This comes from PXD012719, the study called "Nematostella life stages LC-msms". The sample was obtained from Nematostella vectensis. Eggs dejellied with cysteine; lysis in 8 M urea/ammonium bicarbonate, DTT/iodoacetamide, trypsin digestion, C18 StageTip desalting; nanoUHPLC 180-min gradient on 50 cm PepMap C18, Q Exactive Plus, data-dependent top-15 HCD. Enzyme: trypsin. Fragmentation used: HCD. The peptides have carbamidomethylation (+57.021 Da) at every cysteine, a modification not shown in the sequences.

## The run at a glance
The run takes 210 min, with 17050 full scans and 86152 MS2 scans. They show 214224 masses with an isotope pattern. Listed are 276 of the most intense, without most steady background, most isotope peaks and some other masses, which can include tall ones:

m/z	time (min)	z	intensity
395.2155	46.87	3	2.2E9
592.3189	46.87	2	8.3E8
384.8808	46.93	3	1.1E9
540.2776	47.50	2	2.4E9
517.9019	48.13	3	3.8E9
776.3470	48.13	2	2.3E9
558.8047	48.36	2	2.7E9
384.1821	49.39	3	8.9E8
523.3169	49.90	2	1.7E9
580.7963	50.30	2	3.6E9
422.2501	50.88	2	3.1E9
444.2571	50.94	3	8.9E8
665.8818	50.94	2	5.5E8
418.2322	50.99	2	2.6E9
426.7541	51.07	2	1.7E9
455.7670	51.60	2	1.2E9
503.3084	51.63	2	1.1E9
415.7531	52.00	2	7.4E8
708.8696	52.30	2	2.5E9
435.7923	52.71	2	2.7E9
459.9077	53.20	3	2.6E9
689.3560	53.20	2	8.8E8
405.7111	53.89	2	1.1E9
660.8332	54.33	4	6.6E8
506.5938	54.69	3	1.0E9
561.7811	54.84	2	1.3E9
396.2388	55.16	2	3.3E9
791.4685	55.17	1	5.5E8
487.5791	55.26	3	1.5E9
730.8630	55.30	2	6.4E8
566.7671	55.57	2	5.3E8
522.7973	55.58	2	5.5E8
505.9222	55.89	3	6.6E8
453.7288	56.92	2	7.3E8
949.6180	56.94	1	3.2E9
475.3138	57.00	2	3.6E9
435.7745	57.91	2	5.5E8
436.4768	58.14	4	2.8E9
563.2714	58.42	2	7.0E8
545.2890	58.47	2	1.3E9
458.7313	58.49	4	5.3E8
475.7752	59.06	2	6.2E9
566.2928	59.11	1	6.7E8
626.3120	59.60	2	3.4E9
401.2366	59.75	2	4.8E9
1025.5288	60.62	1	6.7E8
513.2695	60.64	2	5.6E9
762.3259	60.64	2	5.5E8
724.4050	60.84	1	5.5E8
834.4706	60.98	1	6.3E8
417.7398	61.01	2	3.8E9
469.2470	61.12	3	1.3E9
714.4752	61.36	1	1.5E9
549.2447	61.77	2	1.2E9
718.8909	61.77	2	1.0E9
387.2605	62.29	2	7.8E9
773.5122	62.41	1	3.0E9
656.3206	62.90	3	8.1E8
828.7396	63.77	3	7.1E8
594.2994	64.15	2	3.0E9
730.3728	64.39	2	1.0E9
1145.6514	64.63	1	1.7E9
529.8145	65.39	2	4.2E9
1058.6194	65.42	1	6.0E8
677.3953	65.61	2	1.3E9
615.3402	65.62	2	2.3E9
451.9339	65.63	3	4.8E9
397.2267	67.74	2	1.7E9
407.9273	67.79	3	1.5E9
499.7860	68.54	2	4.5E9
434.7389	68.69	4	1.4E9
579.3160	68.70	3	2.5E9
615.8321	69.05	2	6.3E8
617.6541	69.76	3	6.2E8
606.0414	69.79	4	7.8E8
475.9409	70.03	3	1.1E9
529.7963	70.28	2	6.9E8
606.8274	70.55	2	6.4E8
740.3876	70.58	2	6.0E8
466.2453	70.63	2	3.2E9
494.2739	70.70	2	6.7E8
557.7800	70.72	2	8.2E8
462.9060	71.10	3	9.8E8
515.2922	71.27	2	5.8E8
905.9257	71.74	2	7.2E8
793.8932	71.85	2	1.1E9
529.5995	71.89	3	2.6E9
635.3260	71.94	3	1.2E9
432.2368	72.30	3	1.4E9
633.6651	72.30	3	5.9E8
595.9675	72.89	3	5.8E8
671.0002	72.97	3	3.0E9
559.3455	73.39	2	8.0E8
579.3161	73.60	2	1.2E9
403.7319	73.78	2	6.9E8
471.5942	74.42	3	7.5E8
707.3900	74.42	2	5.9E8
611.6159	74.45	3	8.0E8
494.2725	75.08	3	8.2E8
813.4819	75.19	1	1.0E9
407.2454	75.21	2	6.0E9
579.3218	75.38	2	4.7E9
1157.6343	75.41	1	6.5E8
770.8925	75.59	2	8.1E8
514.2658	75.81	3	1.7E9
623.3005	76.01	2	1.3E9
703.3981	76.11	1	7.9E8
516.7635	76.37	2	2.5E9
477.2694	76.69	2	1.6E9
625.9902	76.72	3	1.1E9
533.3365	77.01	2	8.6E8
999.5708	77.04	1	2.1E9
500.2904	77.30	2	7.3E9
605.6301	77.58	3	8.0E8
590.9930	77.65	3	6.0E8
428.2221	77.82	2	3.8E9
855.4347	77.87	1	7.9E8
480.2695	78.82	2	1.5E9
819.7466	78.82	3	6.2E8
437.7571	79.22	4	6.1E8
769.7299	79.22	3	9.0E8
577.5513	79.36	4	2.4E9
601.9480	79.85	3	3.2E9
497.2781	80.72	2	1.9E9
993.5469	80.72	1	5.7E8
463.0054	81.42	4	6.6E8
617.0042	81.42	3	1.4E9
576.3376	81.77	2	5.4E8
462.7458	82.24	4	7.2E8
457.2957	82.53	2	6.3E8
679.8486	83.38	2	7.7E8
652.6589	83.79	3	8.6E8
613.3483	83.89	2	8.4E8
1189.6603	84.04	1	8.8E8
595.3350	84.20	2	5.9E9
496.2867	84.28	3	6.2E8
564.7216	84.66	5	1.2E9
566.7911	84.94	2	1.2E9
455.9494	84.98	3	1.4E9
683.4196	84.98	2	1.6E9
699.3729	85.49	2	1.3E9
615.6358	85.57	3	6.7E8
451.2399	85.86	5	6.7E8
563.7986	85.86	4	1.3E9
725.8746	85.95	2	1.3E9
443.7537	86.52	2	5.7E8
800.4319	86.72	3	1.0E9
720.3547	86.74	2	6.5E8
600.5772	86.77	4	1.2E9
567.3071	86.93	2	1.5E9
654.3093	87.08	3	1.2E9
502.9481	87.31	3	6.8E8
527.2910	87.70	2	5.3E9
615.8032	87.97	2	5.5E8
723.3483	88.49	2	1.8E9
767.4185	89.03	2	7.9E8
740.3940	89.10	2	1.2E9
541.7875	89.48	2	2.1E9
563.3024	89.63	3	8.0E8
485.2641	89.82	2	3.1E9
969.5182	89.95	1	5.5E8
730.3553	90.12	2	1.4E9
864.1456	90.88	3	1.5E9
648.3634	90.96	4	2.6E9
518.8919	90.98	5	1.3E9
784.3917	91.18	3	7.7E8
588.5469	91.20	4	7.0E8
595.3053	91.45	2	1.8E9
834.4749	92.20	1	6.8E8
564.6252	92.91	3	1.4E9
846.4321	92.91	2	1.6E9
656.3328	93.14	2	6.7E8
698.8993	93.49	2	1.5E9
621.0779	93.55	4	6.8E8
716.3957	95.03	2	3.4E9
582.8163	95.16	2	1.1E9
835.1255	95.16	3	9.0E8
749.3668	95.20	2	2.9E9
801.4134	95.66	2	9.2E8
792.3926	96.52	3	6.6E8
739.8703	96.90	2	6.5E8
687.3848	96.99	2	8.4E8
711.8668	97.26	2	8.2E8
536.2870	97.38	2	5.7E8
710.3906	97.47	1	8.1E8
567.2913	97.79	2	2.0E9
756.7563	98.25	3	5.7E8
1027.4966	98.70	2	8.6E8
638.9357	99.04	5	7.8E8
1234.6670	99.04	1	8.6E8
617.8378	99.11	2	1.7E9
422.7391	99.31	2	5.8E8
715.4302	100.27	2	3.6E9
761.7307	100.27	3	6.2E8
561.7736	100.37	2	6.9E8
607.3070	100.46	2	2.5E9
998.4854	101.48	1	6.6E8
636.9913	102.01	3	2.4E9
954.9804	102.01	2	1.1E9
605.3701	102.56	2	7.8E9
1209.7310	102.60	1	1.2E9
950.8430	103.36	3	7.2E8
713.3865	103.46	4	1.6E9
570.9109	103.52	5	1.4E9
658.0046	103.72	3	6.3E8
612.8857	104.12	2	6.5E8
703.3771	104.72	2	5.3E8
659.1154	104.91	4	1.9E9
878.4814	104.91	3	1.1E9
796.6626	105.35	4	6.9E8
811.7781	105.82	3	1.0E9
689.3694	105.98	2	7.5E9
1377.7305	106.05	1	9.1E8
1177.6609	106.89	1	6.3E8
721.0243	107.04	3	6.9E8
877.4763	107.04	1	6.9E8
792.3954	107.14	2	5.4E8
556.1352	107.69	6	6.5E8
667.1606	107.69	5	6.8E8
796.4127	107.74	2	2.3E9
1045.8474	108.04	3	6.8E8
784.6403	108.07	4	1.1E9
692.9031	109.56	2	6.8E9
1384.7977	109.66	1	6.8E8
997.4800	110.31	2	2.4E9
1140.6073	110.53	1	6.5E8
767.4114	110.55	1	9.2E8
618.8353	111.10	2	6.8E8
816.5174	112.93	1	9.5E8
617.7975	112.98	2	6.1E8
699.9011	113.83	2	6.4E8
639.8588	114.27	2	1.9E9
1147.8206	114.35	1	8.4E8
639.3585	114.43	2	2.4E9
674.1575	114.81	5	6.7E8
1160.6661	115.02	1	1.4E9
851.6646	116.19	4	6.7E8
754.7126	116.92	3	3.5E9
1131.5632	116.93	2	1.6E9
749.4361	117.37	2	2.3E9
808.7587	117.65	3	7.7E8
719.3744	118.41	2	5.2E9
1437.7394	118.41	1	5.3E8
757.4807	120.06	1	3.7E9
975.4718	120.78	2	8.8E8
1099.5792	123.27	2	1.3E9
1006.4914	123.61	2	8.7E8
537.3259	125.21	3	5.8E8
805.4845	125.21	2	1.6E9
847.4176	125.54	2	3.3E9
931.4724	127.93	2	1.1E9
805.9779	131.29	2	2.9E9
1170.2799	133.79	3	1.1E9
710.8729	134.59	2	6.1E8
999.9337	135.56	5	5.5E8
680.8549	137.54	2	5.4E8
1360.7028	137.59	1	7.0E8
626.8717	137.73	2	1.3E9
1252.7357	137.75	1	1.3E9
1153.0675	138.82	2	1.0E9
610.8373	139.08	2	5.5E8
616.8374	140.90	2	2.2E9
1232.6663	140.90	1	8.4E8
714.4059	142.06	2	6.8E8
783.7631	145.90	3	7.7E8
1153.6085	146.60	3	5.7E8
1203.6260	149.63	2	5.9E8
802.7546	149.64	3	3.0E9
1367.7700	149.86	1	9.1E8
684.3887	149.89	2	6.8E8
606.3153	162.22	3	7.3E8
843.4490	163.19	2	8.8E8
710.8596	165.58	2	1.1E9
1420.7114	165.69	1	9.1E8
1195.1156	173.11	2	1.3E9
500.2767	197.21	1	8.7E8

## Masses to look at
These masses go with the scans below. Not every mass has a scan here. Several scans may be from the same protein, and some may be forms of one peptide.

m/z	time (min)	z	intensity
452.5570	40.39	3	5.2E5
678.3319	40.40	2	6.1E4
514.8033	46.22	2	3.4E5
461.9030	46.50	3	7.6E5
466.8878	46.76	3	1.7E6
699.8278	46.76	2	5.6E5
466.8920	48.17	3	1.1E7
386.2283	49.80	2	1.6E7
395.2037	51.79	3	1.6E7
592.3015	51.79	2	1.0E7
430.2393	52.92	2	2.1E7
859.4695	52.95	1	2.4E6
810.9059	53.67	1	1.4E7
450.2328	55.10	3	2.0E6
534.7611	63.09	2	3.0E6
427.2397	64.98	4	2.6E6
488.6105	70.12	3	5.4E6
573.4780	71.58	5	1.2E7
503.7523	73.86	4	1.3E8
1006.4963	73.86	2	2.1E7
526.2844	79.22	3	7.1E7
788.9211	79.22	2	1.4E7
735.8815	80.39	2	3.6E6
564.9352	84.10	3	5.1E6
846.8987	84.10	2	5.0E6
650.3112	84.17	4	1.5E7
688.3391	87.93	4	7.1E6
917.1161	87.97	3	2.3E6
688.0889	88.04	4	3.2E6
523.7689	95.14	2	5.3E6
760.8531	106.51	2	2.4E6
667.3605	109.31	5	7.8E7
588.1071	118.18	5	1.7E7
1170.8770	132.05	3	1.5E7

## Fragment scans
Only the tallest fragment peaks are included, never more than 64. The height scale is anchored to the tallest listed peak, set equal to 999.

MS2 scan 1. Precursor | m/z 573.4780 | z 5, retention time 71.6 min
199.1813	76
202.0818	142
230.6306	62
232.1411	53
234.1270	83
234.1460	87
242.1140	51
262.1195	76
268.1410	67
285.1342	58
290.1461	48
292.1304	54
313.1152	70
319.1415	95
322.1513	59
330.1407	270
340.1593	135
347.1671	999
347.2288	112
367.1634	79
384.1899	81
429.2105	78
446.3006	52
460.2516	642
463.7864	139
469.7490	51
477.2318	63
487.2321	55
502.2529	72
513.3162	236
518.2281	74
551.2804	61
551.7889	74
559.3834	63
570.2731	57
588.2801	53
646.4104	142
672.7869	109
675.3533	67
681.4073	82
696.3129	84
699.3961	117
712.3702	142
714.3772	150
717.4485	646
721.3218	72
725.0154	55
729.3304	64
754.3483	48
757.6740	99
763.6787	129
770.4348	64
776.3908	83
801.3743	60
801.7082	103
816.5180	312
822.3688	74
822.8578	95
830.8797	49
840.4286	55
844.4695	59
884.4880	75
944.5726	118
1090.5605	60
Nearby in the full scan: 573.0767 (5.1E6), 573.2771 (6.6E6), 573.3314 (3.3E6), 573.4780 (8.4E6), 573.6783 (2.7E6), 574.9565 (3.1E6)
Labelled peaks: none made
Shortlist: unknown

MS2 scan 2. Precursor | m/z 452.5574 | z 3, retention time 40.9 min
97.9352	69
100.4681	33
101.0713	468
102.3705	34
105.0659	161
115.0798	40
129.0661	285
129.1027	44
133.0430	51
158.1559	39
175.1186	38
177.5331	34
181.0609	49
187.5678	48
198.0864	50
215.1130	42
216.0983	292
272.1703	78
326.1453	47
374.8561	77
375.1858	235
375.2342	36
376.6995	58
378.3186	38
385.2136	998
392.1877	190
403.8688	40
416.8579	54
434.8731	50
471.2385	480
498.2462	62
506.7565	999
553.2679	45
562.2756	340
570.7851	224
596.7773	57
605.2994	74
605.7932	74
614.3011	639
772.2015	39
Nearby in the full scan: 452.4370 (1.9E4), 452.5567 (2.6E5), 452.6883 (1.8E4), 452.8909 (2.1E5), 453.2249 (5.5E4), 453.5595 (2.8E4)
Labelled peaks:
- y_1, 175.1186
- y_2, 272.1703
- y_6(2+), 385.2136
- y_8(2+), 471.2385
- y_9(2+), 506.7565
- y_10(2+), 570.7851
- y_11(2+), 614.3011
- b_2, 129.0661
- b_3, 216.0983
- y_6-17(2+), 376.6995
- y_9-17(2+), 498.2462
- y_10-17(2+), 562.2756
- y_11-18(2+), 605.2994
- y_11-17(2+), 605.7932
- b_3-18, 198.0864
- b_4-18, 326.1453
- a_2, 101.0713
Shortlist: {"GASQAGDHFGRPR": "99%"}
Protein: Transgelin (NEMVEDRAFT_v1g161196, A7RPC0)

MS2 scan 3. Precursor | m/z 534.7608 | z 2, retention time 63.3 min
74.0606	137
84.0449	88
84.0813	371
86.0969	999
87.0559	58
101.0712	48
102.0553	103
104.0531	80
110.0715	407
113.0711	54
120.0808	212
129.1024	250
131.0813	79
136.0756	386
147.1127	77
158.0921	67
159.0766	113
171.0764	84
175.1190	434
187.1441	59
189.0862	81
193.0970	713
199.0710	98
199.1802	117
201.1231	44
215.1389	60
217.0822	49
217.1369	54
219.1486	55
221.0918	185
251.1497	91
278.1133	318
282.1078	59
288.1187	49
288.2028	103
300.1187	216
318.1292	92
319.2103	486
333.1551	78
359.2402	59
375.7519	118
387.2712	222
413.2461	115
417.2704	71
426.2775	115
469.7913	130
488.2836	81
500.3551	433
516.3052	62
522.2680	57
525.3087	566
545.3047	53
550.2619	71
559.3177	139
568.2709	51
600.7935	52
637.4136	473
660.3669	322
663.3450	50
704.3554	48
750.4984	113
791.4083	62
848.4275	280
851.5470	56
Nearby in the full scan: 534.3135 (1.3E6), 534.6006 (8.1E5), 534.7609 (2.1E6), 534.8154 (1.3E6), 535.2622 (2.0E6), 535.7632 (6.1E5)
Labelled peaks:
- y_1, 175.1190
- y_3, 359.2402
- y_4, 488.2836
- y_5, 559.3177
- y_6, 660.3669
- y_7, 791.4083
- y_8, 848.4275
- b_2, 221.0918
- b_3, 278.1133
- y_1-17, 158.0921
- a_2, 193.0970
- imm T, 74.0606
- imm E-18, 84.0449
- imm L/I, 86.0969
- imm E, 102.0553
- imm M, 104.0531
- imm Y, 136.0756
Shortlist: {"GYGMTAELAR": "99%"}
Protein: Transgelin (NEMVEDRAFT_v1g161196, A7RPC0)

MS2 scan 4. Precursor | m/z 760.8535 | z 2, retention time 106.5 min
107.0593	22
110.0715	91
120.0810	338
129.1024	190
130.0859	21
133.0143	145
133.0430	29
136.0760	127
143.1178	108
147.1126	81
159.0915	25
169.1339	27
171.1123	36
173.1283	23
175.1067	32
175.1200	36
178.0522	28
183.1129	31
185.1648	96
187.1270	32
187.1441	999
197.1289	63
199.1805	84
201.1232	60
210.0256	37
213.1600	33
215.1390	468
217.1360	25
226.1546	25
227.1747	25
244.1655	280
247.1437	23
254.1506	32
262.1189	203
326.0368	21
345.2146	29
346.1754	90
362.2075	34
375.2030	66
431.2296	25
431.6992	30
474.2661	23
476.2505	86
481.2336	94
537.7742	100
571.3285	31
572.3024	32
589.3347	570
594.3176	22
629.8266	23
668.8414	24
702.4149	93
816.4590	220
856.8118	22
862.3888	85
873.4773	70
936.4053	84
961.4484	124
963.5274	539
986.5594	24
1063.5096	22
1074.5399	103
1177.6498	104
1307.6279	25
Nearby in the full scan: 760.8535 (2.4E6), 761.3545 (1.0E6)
Labelled peaks: none made
Shortlist: unassigned

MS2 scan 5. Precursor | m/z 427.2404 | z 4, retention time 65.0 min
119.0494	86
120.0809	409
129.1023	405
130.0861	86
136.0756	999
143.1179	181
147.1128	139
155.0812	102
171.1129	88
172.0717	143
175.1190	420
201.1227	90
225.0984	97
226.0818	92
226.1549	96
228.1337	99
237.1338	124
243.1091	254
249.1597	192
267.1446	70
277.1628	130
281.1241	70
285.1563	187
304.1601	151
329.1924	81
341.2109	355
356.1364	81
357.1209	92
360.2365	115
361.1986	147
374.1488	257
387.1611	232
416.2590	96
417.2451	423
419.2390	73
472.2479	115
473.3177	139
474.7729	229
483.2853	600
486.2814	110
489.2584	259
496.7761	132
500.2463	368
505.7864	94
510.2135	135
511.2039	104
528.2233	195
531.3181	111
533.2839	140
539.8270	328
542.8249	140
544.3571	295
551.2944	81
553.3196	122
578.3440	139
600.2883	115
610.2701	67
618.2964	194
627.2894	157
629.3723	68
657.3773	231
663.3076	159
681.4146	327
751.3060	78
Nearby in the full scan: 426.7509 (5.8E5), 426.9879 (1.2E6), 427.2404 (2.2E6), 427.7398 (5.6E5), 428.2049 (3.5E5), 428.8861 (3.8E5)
Labelled peaks:
- y_1, 147.1128
- y_3, 360.2365
- y_4, 473.3177
- y_5, 544.3571
- y_6, 681.4146
- y_6(2+), 341.2109
- y_9(2+), 483.2853
- y_10(2+), 539.8270
- b_2, 243.1091
- b_3, 374.1488
- b_5, 528.2233
- b_6, 627.2894
- y_1-18, 129.1023
- y_1-17, 130.0861
- y_9-17(2+), 474.7729
- y_10-17(2+), 531.3181
- b_2-18, 225.0984
- b_2-17, 226.0818
- b_3-18, 356.1364
- b_3-17, 357.1209
- b_5-18, 510.2135
- b_6-17, 610.2701
- int(ING), 285.1563
Shortlist: {"QNMPGVINGIHALGRK via the M+1 peak": "99%"}
Protein: Transgelin (NEMVEDRAFT_v1g161196, A7RPC0)

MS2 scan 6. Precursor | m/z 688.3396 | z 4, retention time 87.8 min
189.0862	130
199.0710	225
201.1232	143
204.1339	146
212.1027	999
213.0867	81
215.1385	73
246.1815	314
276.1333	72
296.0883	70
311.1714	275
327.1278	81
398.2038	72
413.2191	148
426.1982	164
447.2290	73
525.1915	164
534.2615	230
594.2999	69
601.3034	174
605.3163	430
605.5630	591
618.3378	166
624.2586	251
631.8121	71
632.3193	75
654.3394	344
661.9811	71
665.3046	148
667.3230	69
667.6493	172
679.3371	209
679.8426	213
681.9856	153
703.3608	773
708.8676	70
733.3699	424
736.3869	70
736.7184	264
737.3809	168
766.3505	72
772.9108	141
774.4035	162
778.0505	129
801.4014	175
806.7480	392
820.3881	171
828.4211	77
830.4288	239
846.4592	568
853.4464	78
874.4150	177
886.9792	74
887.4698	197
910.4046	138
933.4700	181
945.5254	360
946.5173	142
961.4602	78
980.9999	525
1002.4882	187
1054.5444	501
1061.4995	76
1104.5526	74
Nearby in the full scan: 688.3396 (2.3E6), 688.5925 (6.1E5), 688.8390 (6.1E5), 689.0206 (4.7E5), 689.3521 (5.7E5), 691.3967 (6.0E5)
Labelled peaks:
- y_2, 246.1815
- y_5, 632.3193
- y_6, 733.3699
- y_7, 846.4592
- y_8, 945.5254
- y_12(2+), 708.8676
- y_13(2+), 772.9108
- y_14(2+), 830.4288
- y_15(2+), 886.9792
- y_17(2+), 980.9999
- y_17(3+), 654.3394
- y_18(2+), 1054.5444
- y_18(3+), 703.3608
- y_19(3+), 736.3869
- y_20(3+), 774.4035
- y_21(3+), 806.7480
- y_21(4+), 605.3163
- b_2-18, 199.0710
- b_5-18, 525.1915
- b_6-18, 624.2586
- a_2, 189.0862
- int(PN), 212.1027
- int(DP), 213.0867
- int(LT), 215.1385
- int(PNV), 311.1714
- int(DPN), 327.1278
- int(DPNV), 426.1982
- y_21(4+) 13C, 605.5630
- y_19(3+) 13C, 736.7184
Shortlist: {"ESDPNVFGMIDKNNDKVLTQEEVK via the M+1 peak": "99%"}
Protein: peptidylprolyl isomerase (NEMVEDRAFT_v1g236459, A7RLX5)

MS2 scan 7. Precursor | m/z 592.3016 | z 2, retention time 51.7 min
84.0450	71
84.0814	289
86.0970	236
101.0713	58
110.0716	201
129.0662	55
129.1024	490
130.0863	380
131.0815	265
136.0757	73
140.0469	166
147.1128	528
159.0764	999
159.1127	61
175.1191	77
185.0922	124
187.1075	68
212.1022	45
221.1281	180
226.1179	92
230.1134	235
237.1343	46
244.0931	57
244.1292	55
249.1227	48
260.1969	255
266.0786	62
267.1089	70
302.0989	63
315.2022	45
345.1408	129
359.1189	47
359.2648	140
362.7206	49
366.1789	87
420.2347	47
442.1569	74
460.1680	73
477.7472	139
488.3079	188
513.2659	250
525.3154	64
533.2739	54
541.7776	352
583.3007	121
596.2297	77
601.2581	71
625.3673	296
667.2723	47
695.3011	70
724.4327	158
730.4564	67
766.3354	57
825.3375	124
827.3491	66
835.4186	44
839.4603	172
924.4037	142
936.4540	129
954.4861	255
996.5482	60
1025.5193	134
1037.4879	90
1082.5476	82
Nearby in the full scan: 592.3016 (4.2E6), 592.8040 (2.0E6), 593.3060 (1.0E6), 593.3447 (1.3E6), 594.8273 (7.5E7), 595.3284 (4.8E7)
Labelled peaks:
- y_1, 147.1128
- y_2, 260.1969
- y_3, 359.2648
- y_4, 488.3079
- y_5, 625.3673
- y_6, 724.4327
- y_6(2+), 362.7206
- y_7, 839.4603
- y_7(2+), 420.2347
- y_8, 954.4861
- y_8(2+), 477.7472
- y_9, 1025.5193
- y_9(2+), 513.2659
- y_10, 1082.5476
- y_10(2+), 541.7776
- b_2, 159.0764
- b_3, 230.1134
- b_4, 345.1408
- b_5, 460.1680
- b_8, 825.3375
- b_9, 924.4037
- b_10, 1037.4879
- y_1-18, 129.1024
- y_1-17, 130.0863
- b_3-18, 212.1022
- b_5-18, 442.1569
- a_2, 131.0815
- p-18(2+), 583.3007
- int(GA-28), 101.0713
- int(GA), 129.0662
- int(VH), 237.1343
- int(GAD), 244.0931
- int(HE), 267.1089
- int(ADD), 302.0989
- int(GADD), 359.1189
- int(VHE), 366.1789
- imm E-18, 84.0450
- imm K-17, 84.0814
- imm L/I, 86.0970
- imm H, 110.0716
Shortlist: {"TGADDVHEVLK": "99%"}
Protein: Transgelin (NEMVEDRAFT_v1g161196, A7RPC0)

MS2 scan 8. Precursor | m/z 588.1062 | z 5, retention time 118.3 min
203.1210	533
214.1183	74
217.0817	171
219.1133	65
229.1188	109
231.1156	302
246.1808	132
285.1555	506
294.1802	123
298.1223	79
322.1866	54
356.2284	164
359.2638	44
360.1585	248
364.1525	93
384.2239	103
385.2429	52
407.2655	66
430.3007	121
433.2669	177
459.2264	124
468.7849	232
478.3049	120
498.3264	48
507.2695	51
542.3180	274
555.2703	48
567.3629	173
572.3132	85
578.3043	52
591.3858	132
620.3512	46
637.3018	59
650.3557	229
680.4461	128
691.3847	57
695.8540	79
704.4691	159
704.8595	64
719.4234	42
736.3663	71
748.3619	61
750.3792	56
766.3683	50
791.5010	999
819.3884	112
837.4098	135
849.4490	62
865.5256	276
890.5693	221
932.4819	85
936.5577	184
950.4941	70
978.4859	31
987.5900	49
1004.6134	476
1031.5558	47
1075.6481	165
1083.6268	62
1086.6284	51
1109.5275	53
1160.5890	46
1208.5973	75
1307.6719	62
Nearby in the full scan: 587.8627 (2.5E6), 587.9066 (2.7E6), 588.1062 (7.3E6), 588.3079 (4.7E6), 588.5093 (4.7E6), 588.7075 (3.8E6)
Labelled peaks: none made
Shortlist: unidentified

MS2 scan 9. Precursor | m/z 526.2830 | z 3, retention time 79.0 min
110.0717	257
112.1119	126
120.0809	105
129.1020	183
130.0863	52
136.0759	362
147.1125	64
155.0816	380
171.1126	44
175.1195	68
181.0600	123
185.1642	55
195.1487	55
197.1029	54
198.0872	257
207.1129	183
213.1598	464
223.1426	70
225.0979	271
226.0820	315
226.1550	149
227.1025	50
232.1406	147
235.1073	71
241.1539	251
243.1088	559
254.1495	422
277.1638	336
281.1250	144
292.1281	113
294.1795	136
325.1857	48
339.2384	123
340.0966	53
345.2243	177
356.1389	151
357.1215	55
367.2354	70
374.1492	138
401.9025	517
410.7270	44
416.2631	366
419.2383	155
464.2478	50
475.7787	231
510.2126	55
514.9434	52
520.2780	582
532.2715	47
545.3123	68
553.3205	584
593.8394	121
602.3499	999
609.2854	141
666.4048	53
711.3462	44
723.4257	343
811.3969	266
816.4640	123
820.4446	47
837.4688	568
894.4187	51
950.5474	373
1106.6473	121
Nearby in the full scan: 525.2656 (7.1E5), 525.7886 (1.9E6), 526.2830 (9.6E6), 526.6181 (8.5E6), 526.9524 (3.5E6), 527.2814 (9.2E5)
Labelled peaks:
- y_1, 175.1195
- y_2, 232.1406
- y_3, 345.2243
- y_4, 416.2631
- y_5, 553.3205
- y_5(2+), 277.1638
- y_6, 666.4048
- y_7, 723.4257
- y_8, 837.4688
- y_8(2+), 419.2383
- y_9, 950.5474
- y_9(2+), 475.7787
- y_11, 1106.6473
- y_12(2+), 602.3499
- y_12(3+), 401.9025
- b_2, 243.1088
- b_3, 374.1492
- y_8-17, 820.4446
- y_8-17(2+), 410.7270
- y_11-17(2+), 545.3123
- y_12-17(2+), 593.8394
- b_2-18, 225.0979
- b_2-17, 226.0820
- b_3-18, 356.1389
- b_3-17, 357.1215
- b_5-18, 510.2126
- b_6-18, 609.2854
- b_9-17, 894.4187
- p-18(3+), 520.2780
- int(PG), 155.0816
- int(GI), 171.1126
- int(VI-28), 185.1642
- int(VI), 213.1598
- int(PGV), 254.1495
- int(PGVI), 367.2354
- imm H, 110.0717
Shortlist: {"QNMPGVINGIHALGR": "99%"}
Protein: Transgelin (NEMVEDRAFT_v1g161196, A7RPC0)

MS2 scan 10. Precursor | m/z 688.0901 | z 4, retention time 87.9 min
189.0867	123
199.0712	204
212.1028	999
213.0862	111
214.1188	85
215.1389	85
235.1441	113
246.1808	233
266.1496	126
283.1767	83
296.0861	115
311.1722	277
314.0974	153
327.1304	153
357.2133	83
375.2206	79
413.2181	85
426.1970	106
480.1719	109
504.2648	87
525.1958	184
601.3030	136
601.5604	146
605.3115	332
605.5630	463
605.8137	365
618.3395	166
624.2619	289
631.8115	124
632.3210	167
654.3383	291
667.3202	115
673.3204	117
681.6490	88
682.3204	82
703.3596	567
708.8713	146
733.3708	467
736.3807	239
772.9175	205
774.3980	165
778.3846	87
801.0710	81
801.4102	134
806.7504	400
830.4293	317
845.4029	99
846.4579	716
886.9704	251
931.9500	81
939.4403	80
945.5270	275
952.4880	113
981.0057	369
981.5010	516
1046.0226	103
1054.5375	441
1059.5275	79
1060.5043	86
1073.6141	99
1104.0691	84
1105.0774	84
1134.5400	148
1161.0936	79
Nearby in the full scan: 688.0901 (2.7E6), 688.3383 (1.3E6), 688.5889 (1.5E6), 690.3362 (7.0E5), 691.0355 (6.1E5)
Labelled peaks:
- y_2, 246.1808
- y_3, 375.2206
- y_4, 504.2648
- y_5, 632.3210
- y_6, 733.3708
- y_7, 846.4579
- y_8, 945.5270
- y_9, 1073.6141
- y_12(2+), 708.8713
- y_13(2+), 772.9175
- y_14(2+), 830.4293
- y_15(2+), 886.9704
- y_16(2+), 952.4880
- y_17(2+), 981.0057
- y_17(3+), 654.3383
- y_18(2+), 1054.5375
- y_18(3+), 703.3596
- y_19(2+), 1104.0691
- y_19(3+), 736.3807
- y_20(2+), 1161.0936
- y_20(3+), 774.3980
- y_21(3+), 806.7504
- y_21(4+), 605.3115
- y_3-18, 357.2133
- y_18-17(2+), 1046.0226
- b_2-18, 199.0712
- b_3-18, 314.0974
- b_5-18, 525.1958
- b_6-18, 624.2619
- a_2, 189.0867
- int(PN), 212.1028
- int(DP), 213.0862
- int(NV), 214.1188
- int(LT), 215.1389
- int(PNV), 311.1722
- int(DPN), 327.1304
- int(DPNV), 426.1970
- y_21(4+) 13C, 605.5630
- y_21(4+) 13C2, 605.8137
- y_17(2+) 13C, 981.5010
Shortlist: {"ESDPNVFGMIDKNNDKVLTQEEVK": "99%"}
Protein: peptidylprolyl isomerase (NEMVEDRAFT_v1g236459, A7RLX5)

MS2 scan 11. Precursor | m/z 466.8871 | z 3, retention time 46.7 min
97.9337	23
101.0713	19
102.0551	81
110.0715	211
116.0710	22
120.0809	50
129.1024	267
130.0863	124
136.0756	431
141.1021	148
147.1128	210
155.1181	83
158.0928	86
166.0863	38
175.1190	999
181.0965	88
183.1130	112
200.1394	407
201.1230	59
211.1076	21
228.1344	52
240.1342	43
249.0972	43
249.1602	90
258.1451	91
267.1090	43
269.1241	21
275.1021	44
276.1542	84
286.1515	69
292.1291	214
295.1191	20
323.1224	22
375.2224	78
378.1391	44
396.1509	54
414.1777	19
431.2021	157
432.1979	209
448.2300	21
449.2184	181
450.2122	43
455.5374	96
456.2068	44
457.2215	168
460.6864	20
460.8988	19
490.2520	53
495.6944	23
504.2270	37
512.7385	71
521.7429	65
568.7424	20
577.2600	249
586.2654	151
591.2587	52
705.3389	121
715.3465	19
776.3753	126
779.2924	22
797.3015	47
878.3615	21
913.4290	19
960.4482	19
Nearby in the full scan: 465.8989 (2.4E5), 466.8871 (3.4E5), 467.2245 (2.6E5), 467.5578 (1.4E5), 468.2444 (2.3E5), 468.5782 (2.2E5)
Labelled peaks:
- y_1, 147.1128
- y_2, 276.1542
- y_3, 375.2224
- y_4, 490.2520
- y_6, 705.3389
- y_7, 776.3753
- y_8, 913.4290
- y_8(2+), 457.2215
- y_9(2+), 521.7429
- y_10(2+), 586.2654
- b_2, 228.1344
- y_1-18, 129.1024
- y_1-17, 130.0863
- y_2-18, 258.1451
- y_9-18(2+), 512.7385
- y_10-18(2+), 577.2600
- b_2-17, 211.1076
- a_2, 200.1394
- int(EEH-18), 378.1391
- int(EEH), 396.1509
- imm Q, 101.0713
- imm E, 102.0551
- imm H, 110.0715
Shortlist: {"NIEEHASQDVEK": "99%"}
Protein: Ras-related protein Rab-8A (NEMVEDRAFT_v1g166681, A7S5I6)

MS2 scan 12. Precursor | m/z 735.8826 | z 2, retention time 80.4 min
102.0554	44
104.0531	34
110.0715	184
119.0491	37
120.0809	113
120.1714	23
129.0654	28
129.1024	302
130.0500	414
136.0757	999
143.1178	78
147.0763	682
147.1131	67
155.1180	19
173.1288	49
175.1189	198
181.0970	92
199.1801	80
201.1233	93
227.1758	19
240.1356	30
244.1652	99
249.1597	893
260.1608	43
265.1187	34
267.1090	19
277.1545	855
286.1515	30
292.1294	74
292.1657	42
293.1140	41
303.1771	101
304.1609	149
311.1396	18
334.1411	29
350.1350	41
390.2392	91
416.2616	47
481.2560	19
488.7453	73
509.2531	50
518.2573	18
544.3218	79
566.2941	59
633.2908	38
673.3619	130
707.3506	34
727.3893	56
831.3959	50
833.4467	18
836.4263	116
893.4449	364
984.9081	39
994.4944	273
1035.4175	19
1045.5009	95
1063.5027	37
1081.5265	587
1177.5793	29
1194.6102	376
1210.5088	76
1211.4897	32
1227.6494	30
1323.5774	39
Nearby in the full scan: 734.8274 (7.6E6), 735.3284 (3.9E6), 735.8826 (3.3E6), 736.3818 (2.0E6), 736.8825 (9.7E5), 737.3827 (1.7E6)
Labelled peaks:
- y_1, 175.1189
- y_2, 303.1771
- y_3, 416.2616
- y_4, 544.3218
- y_5, 673.3619
- y_6, 836.4263
- y_7, 893.4449
- y_8, 994.4944
- y_9, 1081.5265
- y_10, 1194.6102
- b_2, 277.1545
- b_3, 390.2392
- y_2-17, 286.1515
- y_8-18(2+), 488.7453
- y_10-17, 1177.5793
- a_2, 249.1597
- int(LS-28), 173.1288
- int(LL-28), 199.1801
- int(LS), 201.1233
- int(LL), 227.1758
- int(YE-28), 265.1187
- int(YE), 293.1140
- int(GYE), 350.1350
- imm E, 102.0554
- imm Y, 136.0757
Shortlist: {"YLLSTGYEQIQR": "99%"}
Protein: Nucleoporin Nup133/Nup155-like C-terminal domain-containing protein (NEMVEDRAFT_v1g242878, A7S4X1)

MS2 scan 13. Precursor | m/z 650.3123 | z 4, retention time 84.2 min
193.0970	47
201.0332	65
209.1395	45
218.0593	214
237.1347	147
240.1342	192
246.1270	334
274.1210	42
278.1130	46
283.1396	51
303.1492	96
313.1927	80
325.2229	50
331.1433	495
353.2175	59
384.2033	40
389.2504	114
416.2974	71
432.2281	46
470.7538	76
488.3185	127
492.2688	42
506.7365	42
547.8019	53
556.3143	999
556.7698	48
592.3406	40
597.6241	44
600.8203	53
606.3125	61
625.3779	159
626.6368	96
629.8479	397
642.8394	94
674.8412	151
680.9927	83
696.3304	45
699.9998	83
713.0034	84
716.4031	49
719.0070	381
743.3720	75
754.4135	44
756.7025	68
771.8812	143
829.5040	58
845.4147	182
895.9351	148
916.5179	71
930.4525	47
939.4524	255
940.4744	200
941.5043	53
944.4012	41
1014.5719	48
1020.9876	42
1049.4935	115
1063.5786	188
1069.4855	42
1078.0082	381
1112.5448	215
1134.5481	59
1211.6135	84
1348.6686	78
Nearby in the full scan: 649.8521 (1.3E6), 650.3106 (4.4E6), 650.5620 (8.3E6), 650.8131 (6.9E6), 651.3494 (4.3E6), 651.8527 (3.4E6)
Labelled peaks:
- y_3, 389.2504
- y_4, 488.3185
- y_5, 625.3779
- y_5(2+), 313.1927
- y_6, 754.4135
- y_7(2+), 470.7538
- y_9, 1112.5448
- y_10, 1211.6135
- y_10(2+), 606.3125
- y_11, 1348.6686
- y_11(2+), 674.8412
- y_12(2+), 743.3720
- y_13(2+), 771.8812
- y_14(2+), 845.4147
- y_15(2+), 895.9351
- y_15(3+), 597.6241
- y_16(2+), 939.4524
- y_16(3+), 626.6368
- y_17(2+), 1020.9876
- y_17(3+), 680.9927
- y_18(2+), 1049.4935
- y_18(3+), 699.9998
- y_19(2+), 1078.0082
- y_19(3+), 719.0070
- y_20(2+), 1134.5481
- y_20(3+), 756.7025
- b_3, 331.1433
- y_16-18(2+), 930.4525
- y_19-17(2+), 1069.4855
- a_3, 303.1492
- int(HV-28), 209.1395
- int(GC), 218.0593
- int(HV), 237.1347
- int(CI-28), 246.1270
- int(CI), 274.1210
- int(GGY), 278.1130
Shortlist: {"IGCIGGYSTFGHHVGDWEHVTIR": "99%"}
Protein: Uncharacterized protein (NEMVEDRAFT_v1g56592, A7RN60)

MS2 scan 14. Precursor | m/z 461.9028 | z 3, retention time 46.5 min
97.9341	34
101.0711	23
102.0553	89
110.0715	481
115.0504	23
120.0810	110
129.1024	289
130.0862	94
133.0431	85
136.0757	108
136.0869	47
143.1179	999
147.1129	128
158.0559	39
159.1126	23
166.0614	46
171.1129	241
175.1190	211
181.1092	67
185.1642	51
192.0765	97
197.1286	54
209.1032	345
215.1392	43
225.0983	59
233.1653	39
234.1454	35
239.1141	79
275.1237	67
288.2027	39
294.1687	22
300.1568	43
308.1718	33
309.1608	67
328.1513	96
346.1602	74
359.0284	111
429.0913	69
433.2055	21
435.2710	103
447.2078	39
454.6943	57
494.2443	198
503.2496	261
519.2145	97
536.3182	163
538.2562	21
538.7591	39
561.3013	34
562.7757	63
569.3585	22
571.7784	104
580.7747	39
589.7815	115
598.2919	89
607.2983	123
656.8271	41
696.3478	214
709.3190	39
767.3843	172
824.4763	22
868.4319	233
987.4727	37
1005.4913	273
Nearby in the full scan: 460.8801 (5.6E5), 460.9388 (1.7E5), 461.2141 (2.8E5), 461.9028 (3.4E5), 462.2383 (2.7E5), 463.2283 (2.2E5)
Labelled peaks:
- y_1, 175.1190
- y_6, 767.3843
- y_8, 1005.4913
- y_8(2+), 503.2496
- y_10(2+), 607.2983
- b_2, 171.1129
- b_3, 308.1718
- b_6(2+), 309.1608
- y_8-18, 987.4727
- y_8-18(2+), 494.2443
- y_10-18(2+), 598.2919
- b_6-18(2+), 300.1568
- a_2, 143.1179
- int(AH-28), 181.1092
- int(AH), 209.1032
- int(TH), 239.1141
- int(HATH), 447.2078
- imm H, 110.0715
- imm Y, 136.0757
Shortlist: {"VAHATHNIMAYR": "90%"}
Protein: RWD domain-containing protein (NEMVEDRAFT_v1g92085, A7RSN5)

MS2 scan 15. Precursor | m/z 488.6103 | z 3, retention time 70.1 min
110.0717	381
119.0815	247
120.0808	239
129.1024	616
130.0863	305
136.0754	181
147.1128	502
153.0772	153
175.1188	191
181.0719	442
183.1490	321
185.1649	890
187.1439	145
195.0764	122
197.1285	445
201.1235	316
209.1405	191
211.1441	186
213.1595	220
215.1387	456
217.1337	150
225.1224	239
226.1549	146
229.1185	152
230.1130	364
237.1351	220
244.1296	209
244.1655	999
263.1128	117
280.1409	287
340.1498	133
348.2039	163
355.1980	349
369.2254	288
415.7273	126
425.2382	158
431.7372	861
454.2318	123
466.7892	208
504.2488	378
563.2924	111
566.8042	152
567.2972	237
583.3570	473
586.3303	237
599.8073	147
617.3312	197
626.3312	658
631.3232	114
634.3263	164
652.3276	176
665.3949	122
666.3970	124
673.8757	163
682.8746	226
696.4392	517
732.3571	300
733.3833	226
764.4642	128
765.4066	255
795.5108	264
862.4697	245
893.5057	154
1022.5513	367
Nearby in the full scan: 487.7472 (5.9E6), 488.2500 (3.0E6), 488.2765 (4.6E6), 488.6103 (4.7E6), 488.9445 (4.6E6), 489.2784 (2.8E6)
Labelled peaks:
- y_1, 147.1128
- y_5, 665.3949
- y_6, 764.4642
- y_7, 893.5057
- y_8, 1022.5513
- y_10(2+), 626.3312
- y_11(2+), 682.8746
- b_2, 213.1595
- y_1-18, 129.1024
- y_1-17, 130.0863
- y_9-18(2+), 566.8042
- y_9-17(2+), 567.2972
- y_10-18(2+), 617.3312
- b_4-17, 425.2382
- a_2, 185.1649
- imm Y, 136.0754
Shortlist: {"VLTQEEVKNYLK": "99%"}
Protein: peptidylprolyl isomerase (NEMVEDRAFT_v1g236459, A7RLX5)

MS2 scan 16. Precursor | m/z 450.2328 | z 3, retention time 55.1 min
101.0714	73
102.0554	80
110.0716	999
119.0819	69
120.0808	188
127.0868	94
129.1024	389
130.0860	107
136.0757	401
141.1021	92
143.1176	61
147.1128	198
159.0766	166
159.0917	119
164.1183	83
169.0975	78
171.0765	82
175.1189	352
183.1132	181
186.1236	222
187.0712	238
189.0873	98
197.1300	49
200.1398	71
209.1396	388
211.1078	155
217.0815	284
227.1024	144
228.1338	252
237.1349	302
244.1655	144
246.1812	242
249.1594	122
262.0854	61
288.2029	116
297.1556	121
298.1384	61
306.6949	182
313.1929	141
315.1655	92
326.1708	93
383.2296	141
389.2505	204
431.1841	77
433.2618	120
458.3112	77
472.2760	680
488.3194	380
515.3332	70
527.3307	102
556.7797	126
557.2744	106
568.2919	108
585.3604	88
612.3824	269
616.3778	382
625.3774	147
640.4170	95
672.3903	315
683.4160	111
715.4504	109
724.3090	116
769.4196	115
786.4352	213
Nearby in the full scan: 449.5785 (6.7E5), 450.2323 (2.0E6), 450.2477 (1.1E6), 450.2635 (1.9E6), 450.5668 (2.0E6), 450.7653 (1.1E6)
Relative to scan 13, the neutral mass is about 1249.54 Da lighter. The peaks in common include scan 13's y_3, y_4, y_5 and y_5(2+).
Labelled peaks:
- y_1, 175.1189
- y_2, 288.2029
- y_3, 389.2505
- y_4, 488.3194
- y_5, 625.3774
- y_5(2+), 313.1929
- y_9(2+), 556.7797
- b_2, 237.1349
- b_5(2+), 298.1384
- b_6, 724.3090
- b_7(2+), 431.1841
- y_3-18(2+), 186.1236
- a_2, 209.1396
- imm E, 102.0554
- imm H, 110.0716
- imm W, 159.0917
Shortlist: {"HVGDWEHVTIR": "90%"}
Protein: Uncharacterized protein (NEMVEDRAFT_v1g56592, A7RN60)

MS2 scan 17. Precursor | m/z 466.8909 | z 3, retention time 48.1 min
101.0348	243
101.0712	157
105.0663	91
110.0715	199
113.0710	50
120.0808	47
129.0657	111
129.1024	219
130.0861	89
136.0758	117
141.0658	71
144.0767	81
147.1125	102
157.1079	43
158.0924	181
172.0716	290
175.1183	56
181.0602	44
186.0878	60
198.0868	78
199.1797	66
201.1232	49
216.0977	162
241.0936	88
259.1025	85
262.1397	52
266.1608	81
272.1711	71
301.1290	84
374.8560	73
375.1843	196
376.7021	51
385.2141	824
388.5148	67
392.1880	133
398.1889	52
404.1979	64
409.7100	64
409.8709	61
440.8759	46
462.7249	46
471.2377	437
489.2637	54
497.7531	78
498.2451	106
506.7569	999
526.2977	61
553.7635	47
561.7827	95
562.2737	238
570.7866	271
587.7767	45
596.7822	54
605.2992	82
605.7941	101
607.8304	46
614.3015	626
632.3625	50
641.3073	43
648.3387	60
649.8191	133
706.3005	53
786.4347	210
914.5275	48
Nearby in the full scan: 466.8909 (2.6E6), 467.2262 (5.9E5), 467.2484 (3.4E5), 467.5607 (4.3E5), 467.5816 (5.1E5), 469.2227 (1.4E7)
Against scan 2, this peptide measures about 43.00 Da heavier. Shared peaks include scan 2's y_1, y_2, y_6(2+), y_8(2+), y_9(2+), y_10(2+) and y_11(2+). Moved by the same mass: scan 2's b_2 to 172.0716, b_3 to 259.1025.
Labelled peaks:
- y_1, 175.1183
- y_2, 272.1711
- y_5, 632.3625
- y_6(2+), 385.2141
- y_8(2+), 471.2377
- y_9(2+), 506.7569
- y_10(2+), 570.7866
- y_11(2+), 614.3015
- y_11(3+), 409.8709
- y_12(2+), 649.8191
- b_1, 101.0348
- b_2, 172.0716
- b_3, 259.1025
- y_1-18, 157.1079
- y_1-17, 158.0924
- y_6-17(2+), 376.7021
- y_8-17(2+), 462.7249
- y_9-18(2+), 497.7531
- y_9-17(2+), 498.2451
- y_10-18(2+), 561.7827
- y_10-17(2+), 562.2737
- y_11-18(2+), 605.2992
- y_11-17(2+), 605.7941
- y_12-17(2+), 641.3073
- b_3-18, 241.0936
- a_2, 144.0767
- int(AG), 129.0657
- int(SQ-18), 198.0868
- int(SQ), 216.0977
- imm Q, 101.0712
- imm H, 110.0715
- imm F, 120.0808
Shortlist: {"[Carbamyl]-GASQAGDHFGRPR": "85%", "another sequence or form": "15%"}
Protein: Transgelin (NEMVEDRAFT_v1g161196, A7RPC0)

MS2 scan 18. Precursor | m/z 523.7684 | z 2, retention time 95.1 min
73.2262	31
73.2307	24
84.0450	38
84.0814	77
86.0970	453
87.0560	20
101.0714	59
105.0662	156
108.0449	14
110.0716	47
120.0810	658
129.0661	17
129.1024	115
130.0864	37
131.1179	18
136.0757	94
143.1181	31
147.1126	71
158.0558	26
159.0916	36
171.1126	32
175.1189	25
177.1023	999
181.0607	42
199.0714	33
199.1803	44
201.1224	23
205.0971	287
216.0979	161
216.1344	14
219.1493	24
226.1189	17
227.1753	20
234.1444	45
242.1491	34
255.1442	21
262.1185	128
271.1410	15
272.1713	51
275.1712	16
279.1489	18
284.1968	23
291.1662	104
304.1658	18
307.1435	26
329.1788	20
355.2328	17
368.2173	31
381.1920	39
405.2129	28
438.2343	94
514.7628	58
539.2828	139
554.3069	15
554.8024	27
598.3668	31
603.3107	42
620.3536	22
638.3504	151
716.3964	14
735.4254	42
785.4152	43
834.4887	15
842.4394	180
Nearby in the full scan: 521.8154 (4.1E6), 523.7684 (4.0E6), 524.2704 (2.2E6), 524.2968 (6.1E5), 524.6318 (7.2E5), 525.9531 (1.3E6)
Labelled peaks:
- y_1, 147.1126
- y_2, 234.1444
- y_3, 291.1662
- y_4, 438.2343
- y_5, 539.2828
- y_6, 638.3504
- y_7, 785.4152
- y_8, 842.4394
- b_2, 205.0971
- b_3, 262.1185
- y_1-18, 129.1024
- y_1-17, 130.0864
- y_2-18, 216.1344
- a_2, 177.1023
- p-18(2+), 514.7628
- int(VT), 201.1224
- int(GFV), 304.1658
- int(GFVT), 405.2129
- imm K-17, 84.0814
- imm F, 120.0810
Shortlist: {"GFGFVTFGSK": "99%"}
Protein: RRM domain-containing protein (NEMVEDRAFT_v1g143489, A7T2U1)

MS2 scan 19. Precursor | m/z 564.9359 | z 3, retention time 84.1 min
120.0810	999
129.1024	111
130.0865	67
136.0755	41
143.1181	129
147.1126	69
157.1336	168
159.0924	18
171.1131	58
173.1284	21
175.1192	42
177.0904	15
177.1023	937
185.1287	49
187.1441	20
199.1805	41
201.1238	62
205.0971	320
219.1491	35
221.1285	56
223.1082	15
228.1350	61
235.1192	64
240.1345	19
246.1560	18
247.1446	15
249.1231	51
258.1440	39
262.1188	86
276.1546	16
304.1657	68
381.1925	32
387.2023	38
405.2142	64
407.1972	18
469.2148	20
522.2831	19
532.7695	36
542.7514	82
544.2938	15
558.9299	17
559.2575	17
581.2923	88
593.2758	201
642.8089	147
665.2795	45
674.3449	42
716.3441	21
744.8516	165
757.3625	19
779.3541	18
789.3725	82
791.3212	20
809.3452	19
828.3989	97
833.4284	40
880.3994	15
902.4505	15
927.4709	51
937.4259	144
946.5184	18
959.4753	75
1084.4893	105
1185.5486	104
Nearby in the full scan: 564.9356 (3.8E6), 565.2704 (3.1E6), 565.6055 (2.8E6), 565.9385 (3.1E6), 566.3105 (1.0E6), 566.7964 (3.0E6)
Compared with scan 18, this peptide measures about 646.26 Da heavier. Recurring here: scan 18's b_2, b_3 and y_1. Shifted by that mass: scan 18's y_2 to 880.3994 (y_7 here), y_3 to 937.4259 (y_8 here), y_4 to 1084.4893 (y_9 here), y_5 to 1185.5486 (y_10 here).
Labelled peaks:
- y_1, 147.1126
- y_2, 276.1546
- y_3, 407.1972
- y_5, 665.2795
- y_7, 880.3994
- y_8, 937.4259
- y_8(2+), 469.2148
- y_9, 1084.4893
- y_9(2+), 542.7514
- y_10, 1185.5486
- y_10(2+), 593.2758
- y_11(2+), 642.8089
- y_12(2+), 716.3441
- y_13(2+), 744.8516
- b_2, 205.0971
- b_3, 262.1188
- y_1-18, 129.1024
- y_1-17, 130.0865
- y_2-18, 258.1440
- a_2, 177.1023
- p-18(3+), 558.9299
- p-17(3+), 559.2575
- int(VT-28), 173.1284
- int(VT), 201.1238
- int(FV-28), 219.1491
- int(TF-28), 221.1285
- int(FV), 247.1446
- int(TF), 249.1231
- int(GFV), 304.1657
- int(GFVT), 405.2142
- imm F, 120.0810
Shortlist: {"GFGFVTFGSKEEMEK": "99%"}
Protein: RRM domain-containing protein (NEMVEDRAFT_v1g143489, A7T2U1)

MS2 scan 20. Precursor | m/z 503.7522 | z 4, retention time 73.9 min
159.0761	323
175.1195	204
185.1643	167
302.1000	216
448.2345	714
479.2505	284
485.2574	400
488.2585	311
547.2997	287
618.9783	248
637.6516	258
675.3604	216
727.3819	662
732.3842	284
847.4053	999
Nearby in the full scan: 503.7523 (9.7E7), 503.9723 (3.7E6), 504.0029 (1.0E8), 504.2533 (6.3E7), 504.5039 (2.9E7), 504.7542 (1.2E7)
Labelled peaks:
- y_1, 175.1195
- y_3, 448.2345
- y_4, 547.2997
- y_5, 675.3604
- y_6, 732.3842
- y_7, 847.4053
- y_8(2+), 488.2585
- y_12(2+), 727.3819
- y_12(3+), 485.2574
- y_17(3+), 637.6516
- b_2, 159.0761
- y_8-18(2+), 479.2505
- int(ADD), 302.1000
Shortlist: {"TGADDVHEVLKDGQVLCR": "99%"}
Protein: Transgelin (NEMVEDRAFT_v1g161196, A7RPC0)

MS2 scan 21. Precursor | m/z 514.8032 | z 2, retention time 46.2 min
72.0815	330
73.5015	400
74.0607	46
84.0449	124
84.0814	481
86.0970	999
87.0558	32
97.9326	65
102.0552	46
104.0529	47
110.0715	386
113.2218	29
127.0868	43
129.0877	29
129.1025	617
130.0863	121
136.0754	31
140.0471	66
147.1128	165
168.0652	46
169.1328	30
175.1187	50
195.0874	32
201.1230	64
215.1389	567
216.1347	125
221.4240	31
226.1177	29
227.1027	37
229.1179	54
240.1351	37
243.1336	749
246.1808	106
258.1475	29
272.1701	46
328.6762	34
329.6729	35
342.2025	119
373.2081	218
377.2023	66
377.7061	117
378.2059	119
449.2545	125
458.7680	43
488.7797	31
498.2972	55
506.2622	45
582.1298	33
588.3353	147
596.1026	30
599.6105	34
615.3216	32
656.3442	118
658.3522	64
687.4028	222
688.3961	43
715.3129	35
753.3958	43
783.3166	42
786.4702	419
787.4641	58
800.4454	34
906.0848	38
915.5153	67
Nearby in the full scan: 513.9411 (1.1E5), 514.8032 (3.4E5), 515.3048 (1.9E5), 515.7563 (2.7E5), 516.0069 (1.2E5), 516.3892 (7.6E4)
Labelled peaks:
- y_1, 147.1128
- y_3, 373.2081
- y_5, 588.3353
- y_6, 687.4028
- y_7, 786.4702
- y_8, 915.5153
- b_2, 243.1336
- b_3, 342.2025
- y_1-18, 129.1025
- y_1-17, 130.0863
- y_2-18, 258.1475
- y_8-18(2+), 449.2545
- a_2, 215.1389
- int(EV-28), 201.1230
- int(SK), 216.1347
- int(PE), 227.1027
- int(EV), 229.1179
- imm V, 72.0815
- imm E-18, 84.0449
- imm K-17, 84.0814
- imm L/I, 86.0970
- imm E, 102.0552
Shortlist: {"IEVVSKPEK": "99%"}
Protein: peptidylprolyl isomerase (NEMVEDRAFT_v1g236459, A7RLX5)

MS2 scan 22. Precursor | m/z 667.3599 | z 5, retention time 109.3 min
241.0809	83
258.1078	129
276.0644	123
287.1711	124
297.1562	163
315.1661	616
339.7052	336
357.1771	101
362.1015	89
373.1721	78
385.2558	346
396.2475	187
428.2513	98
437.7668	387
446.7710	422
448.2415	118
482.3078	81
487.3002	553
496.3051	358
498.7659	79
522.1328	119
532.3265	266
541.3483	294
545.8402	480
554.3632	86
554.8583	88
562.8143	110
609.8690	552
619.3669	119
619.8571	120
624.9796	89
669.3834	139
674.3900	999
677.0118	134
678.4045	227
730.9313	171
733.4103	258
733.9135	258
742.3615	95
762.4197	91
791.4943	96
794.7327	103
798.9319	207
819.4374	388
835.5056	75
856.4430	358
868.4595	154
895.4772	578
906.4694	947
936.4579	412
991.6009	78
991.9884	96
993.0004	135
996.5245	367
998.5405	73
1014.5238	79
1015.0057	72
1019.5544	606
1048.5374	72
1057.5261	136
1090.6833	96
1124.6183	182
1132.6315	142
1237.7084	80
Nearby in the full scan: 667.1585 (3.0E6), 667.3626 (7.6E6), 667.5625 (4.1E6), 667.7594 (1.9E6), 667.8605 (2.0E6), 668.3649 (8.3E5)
Labelled peaks: none made
Shortlist: no confident match

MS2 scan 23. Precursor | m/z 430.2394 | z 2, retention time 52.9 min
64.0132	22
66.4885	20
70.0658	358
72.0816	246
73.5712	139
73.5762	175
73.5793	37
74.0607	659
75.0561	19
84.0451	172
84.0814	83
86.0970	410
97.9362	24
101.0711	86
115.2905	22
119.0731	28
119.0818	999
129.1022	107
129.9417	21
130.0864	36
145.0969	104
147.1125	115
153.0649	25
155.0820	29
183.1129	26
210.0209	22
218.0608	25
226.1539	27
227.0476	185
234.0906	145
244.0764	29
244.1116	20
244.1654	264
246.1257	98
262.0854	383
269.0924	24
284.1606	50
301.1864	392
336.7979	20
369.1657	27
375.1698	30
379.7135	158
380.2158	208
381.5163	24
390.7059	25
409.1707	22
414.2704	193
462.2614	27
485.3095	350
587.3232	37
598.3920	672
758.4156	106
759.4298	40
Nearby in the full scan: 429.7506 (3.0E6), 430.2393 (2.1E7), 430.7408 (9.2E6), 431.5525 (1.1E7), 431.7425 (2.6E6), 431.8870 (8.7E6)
Labelled peaks:
- y_1, 147.1125
- y_2, 244.1654
- y_3, 301.1864
- y_4, 414.2704
- y_5, 485.3095
- y_6, 598.3920
- y_7, 758.4156
- y_7(2+), 379.7135
- b_2, 262.0854
- b_3, 375.1698
- y_1-18, 129.1022
- y_1-17, 130.0864
- y_2-18, 226.1539
- y_3-17, 284.1606
- b_2-18, 244.0764
- a_1, 74.0607
- a_2, 234.0906
- int(GP), 155.0820
- imm P, 70.0658
- imm K-17, 84.0814
- imm L/I, 86.0970
Shortlist: {"TCLALGPK": "99%"}
Protein: Transgelin (NEMVEDRAFT_v1g161196, A7RPC0)

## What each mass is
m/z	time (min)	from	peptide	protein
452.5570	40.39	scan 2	GASQAGDHFGRPR	Transgelin (A7RPC0)
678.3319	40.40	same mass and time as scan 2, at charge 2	GASQAGDHFGRPR	Transgelin (A7RPC0)
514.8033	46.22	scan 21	IEVVSKPEK	peptidylprolyl isomerase (A7RLX5)
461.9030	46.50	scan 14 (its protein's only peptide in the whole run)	VAHATHNIMAYR	RWD domain-containing protein (A7RSN5) (rests on one peptide)
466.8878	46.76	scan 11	NIEEHASQDVEK	Ras-related protein Rab-8A (A7S5I6)
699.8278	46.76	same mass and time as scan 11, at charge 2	NIEEHASQDVEK	Ras-related protein Rab-8A (A7S5I6)
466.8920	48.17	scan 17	[Carbamyl]-GASQAGDHFGRPR	Transgelin (A7RPC0)
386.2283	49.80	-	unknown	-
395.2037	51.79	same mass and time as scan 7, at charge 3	TGADDVHEVLK	Transgelin (A7RPC0)
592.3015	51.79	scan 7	TGADDVHEVLK	Transgelin (A7RPC0)
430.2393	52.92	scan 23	TCLALGPK	Transgelin (A7RPC0)
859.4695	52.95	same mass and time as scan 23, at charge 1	TCLALGPK	Transgelin (A7RPC0)
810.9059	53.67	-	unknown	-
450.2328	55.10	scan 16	HVGDWEHVTIR	Uncharacterized protein (A7RN60)
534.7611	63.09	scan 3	GYGMTAELAR	Transgelin (A7RPC0)
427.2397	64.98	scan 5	QNMPGVINGIHALGRK via the M+1 peak	Transgelin (A7RPC0)
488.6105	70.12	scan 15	VLTQEEVKNYLK	peptidylprolyl isomerase (A7RLX5)
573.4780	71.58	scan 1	unknown	-
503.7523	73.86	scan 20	TGADDVHEVLKDGQVLCR	Transgelin (A7RPC0)
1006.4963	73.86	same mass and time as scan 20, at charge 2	TGADDVHEVLKDGQVLCR	Transgelin (A7RPC0)
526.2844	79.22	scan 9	QNMPGVINGIHALGR	Transgelin (A7RPC0)
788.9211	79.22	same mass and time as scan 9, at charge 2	QNMPGVINGIHALGR	Transgelin (A7RPC0)
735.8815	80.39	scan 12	YLLSTGYEQIQR	Nucleoporin Nup133/Nup155-like C-terminal domain-containing protein (A7S4X1)
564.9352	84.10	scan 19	GFGFVTFGSKEEMEK	RRM domain-containing protein (A7T2U1)
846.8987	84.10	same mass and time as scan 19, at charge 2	GFGFVTFGSKEEMEK	RRM domain-containing protein (A7T2U1)
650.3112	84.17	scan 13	IGCIGGYSTFGHHVGDWEHVTIR	Uncharacterized protein (A7RN60)
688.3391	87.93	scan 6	ESDPNVFGMIDKNNDKVLTQEEVK via the M+1 peak	peptidylprolyl isomerase (A7RLX5)
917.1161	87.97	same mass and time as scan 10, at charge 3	ESDPNVFGMIDKNNDKVLTQEEVK	peptidylprolyl isomerase (A7RLX5)
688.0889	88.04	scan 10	ESDPNVFGMIDKNNDKVLTQEEVK	peptidylprolyl isomerase (A7RLX5)
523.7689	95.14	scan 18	GFGFVTFGSK	RRM domain-containing protein (A7T2U1)
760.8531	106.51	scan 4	unknown	-
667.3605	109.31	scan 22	unknown	-
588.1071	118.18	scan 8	unknown	-
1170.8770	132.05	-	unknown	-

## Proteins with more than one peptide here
- Scans 2, 3, 5, 7, 9, 17, 20 and 23: 7 peptides of Transgelin (NEMVEDRAFT_v1g161196, A7RPC0). These scans cover residues 7-16, 47-64, 115-130, 137-144 and 174-186 of its 195 residues.
- Scans 6, 10, 15 and 21: 3 peptides of peptidylprolyl isomerase (NEMVEDRAFT_v1g236459, A7RLX5). These scans cover residues 29-37 and 137-164 of its 209 residues.
- Scans 13 and 16: 2 peptides of Uncharacterized protein (NEMVEDRAFT_v1g56592, A7RN60). These scans cover residues 27-49 of its 140 residues.
- Scans 18 and 19: 2 peptides of RRM domain-containing protein (NEMVEDRAFT_v1g143489, A7T2U1). These scans cover residues 46-60 of its 89 residues.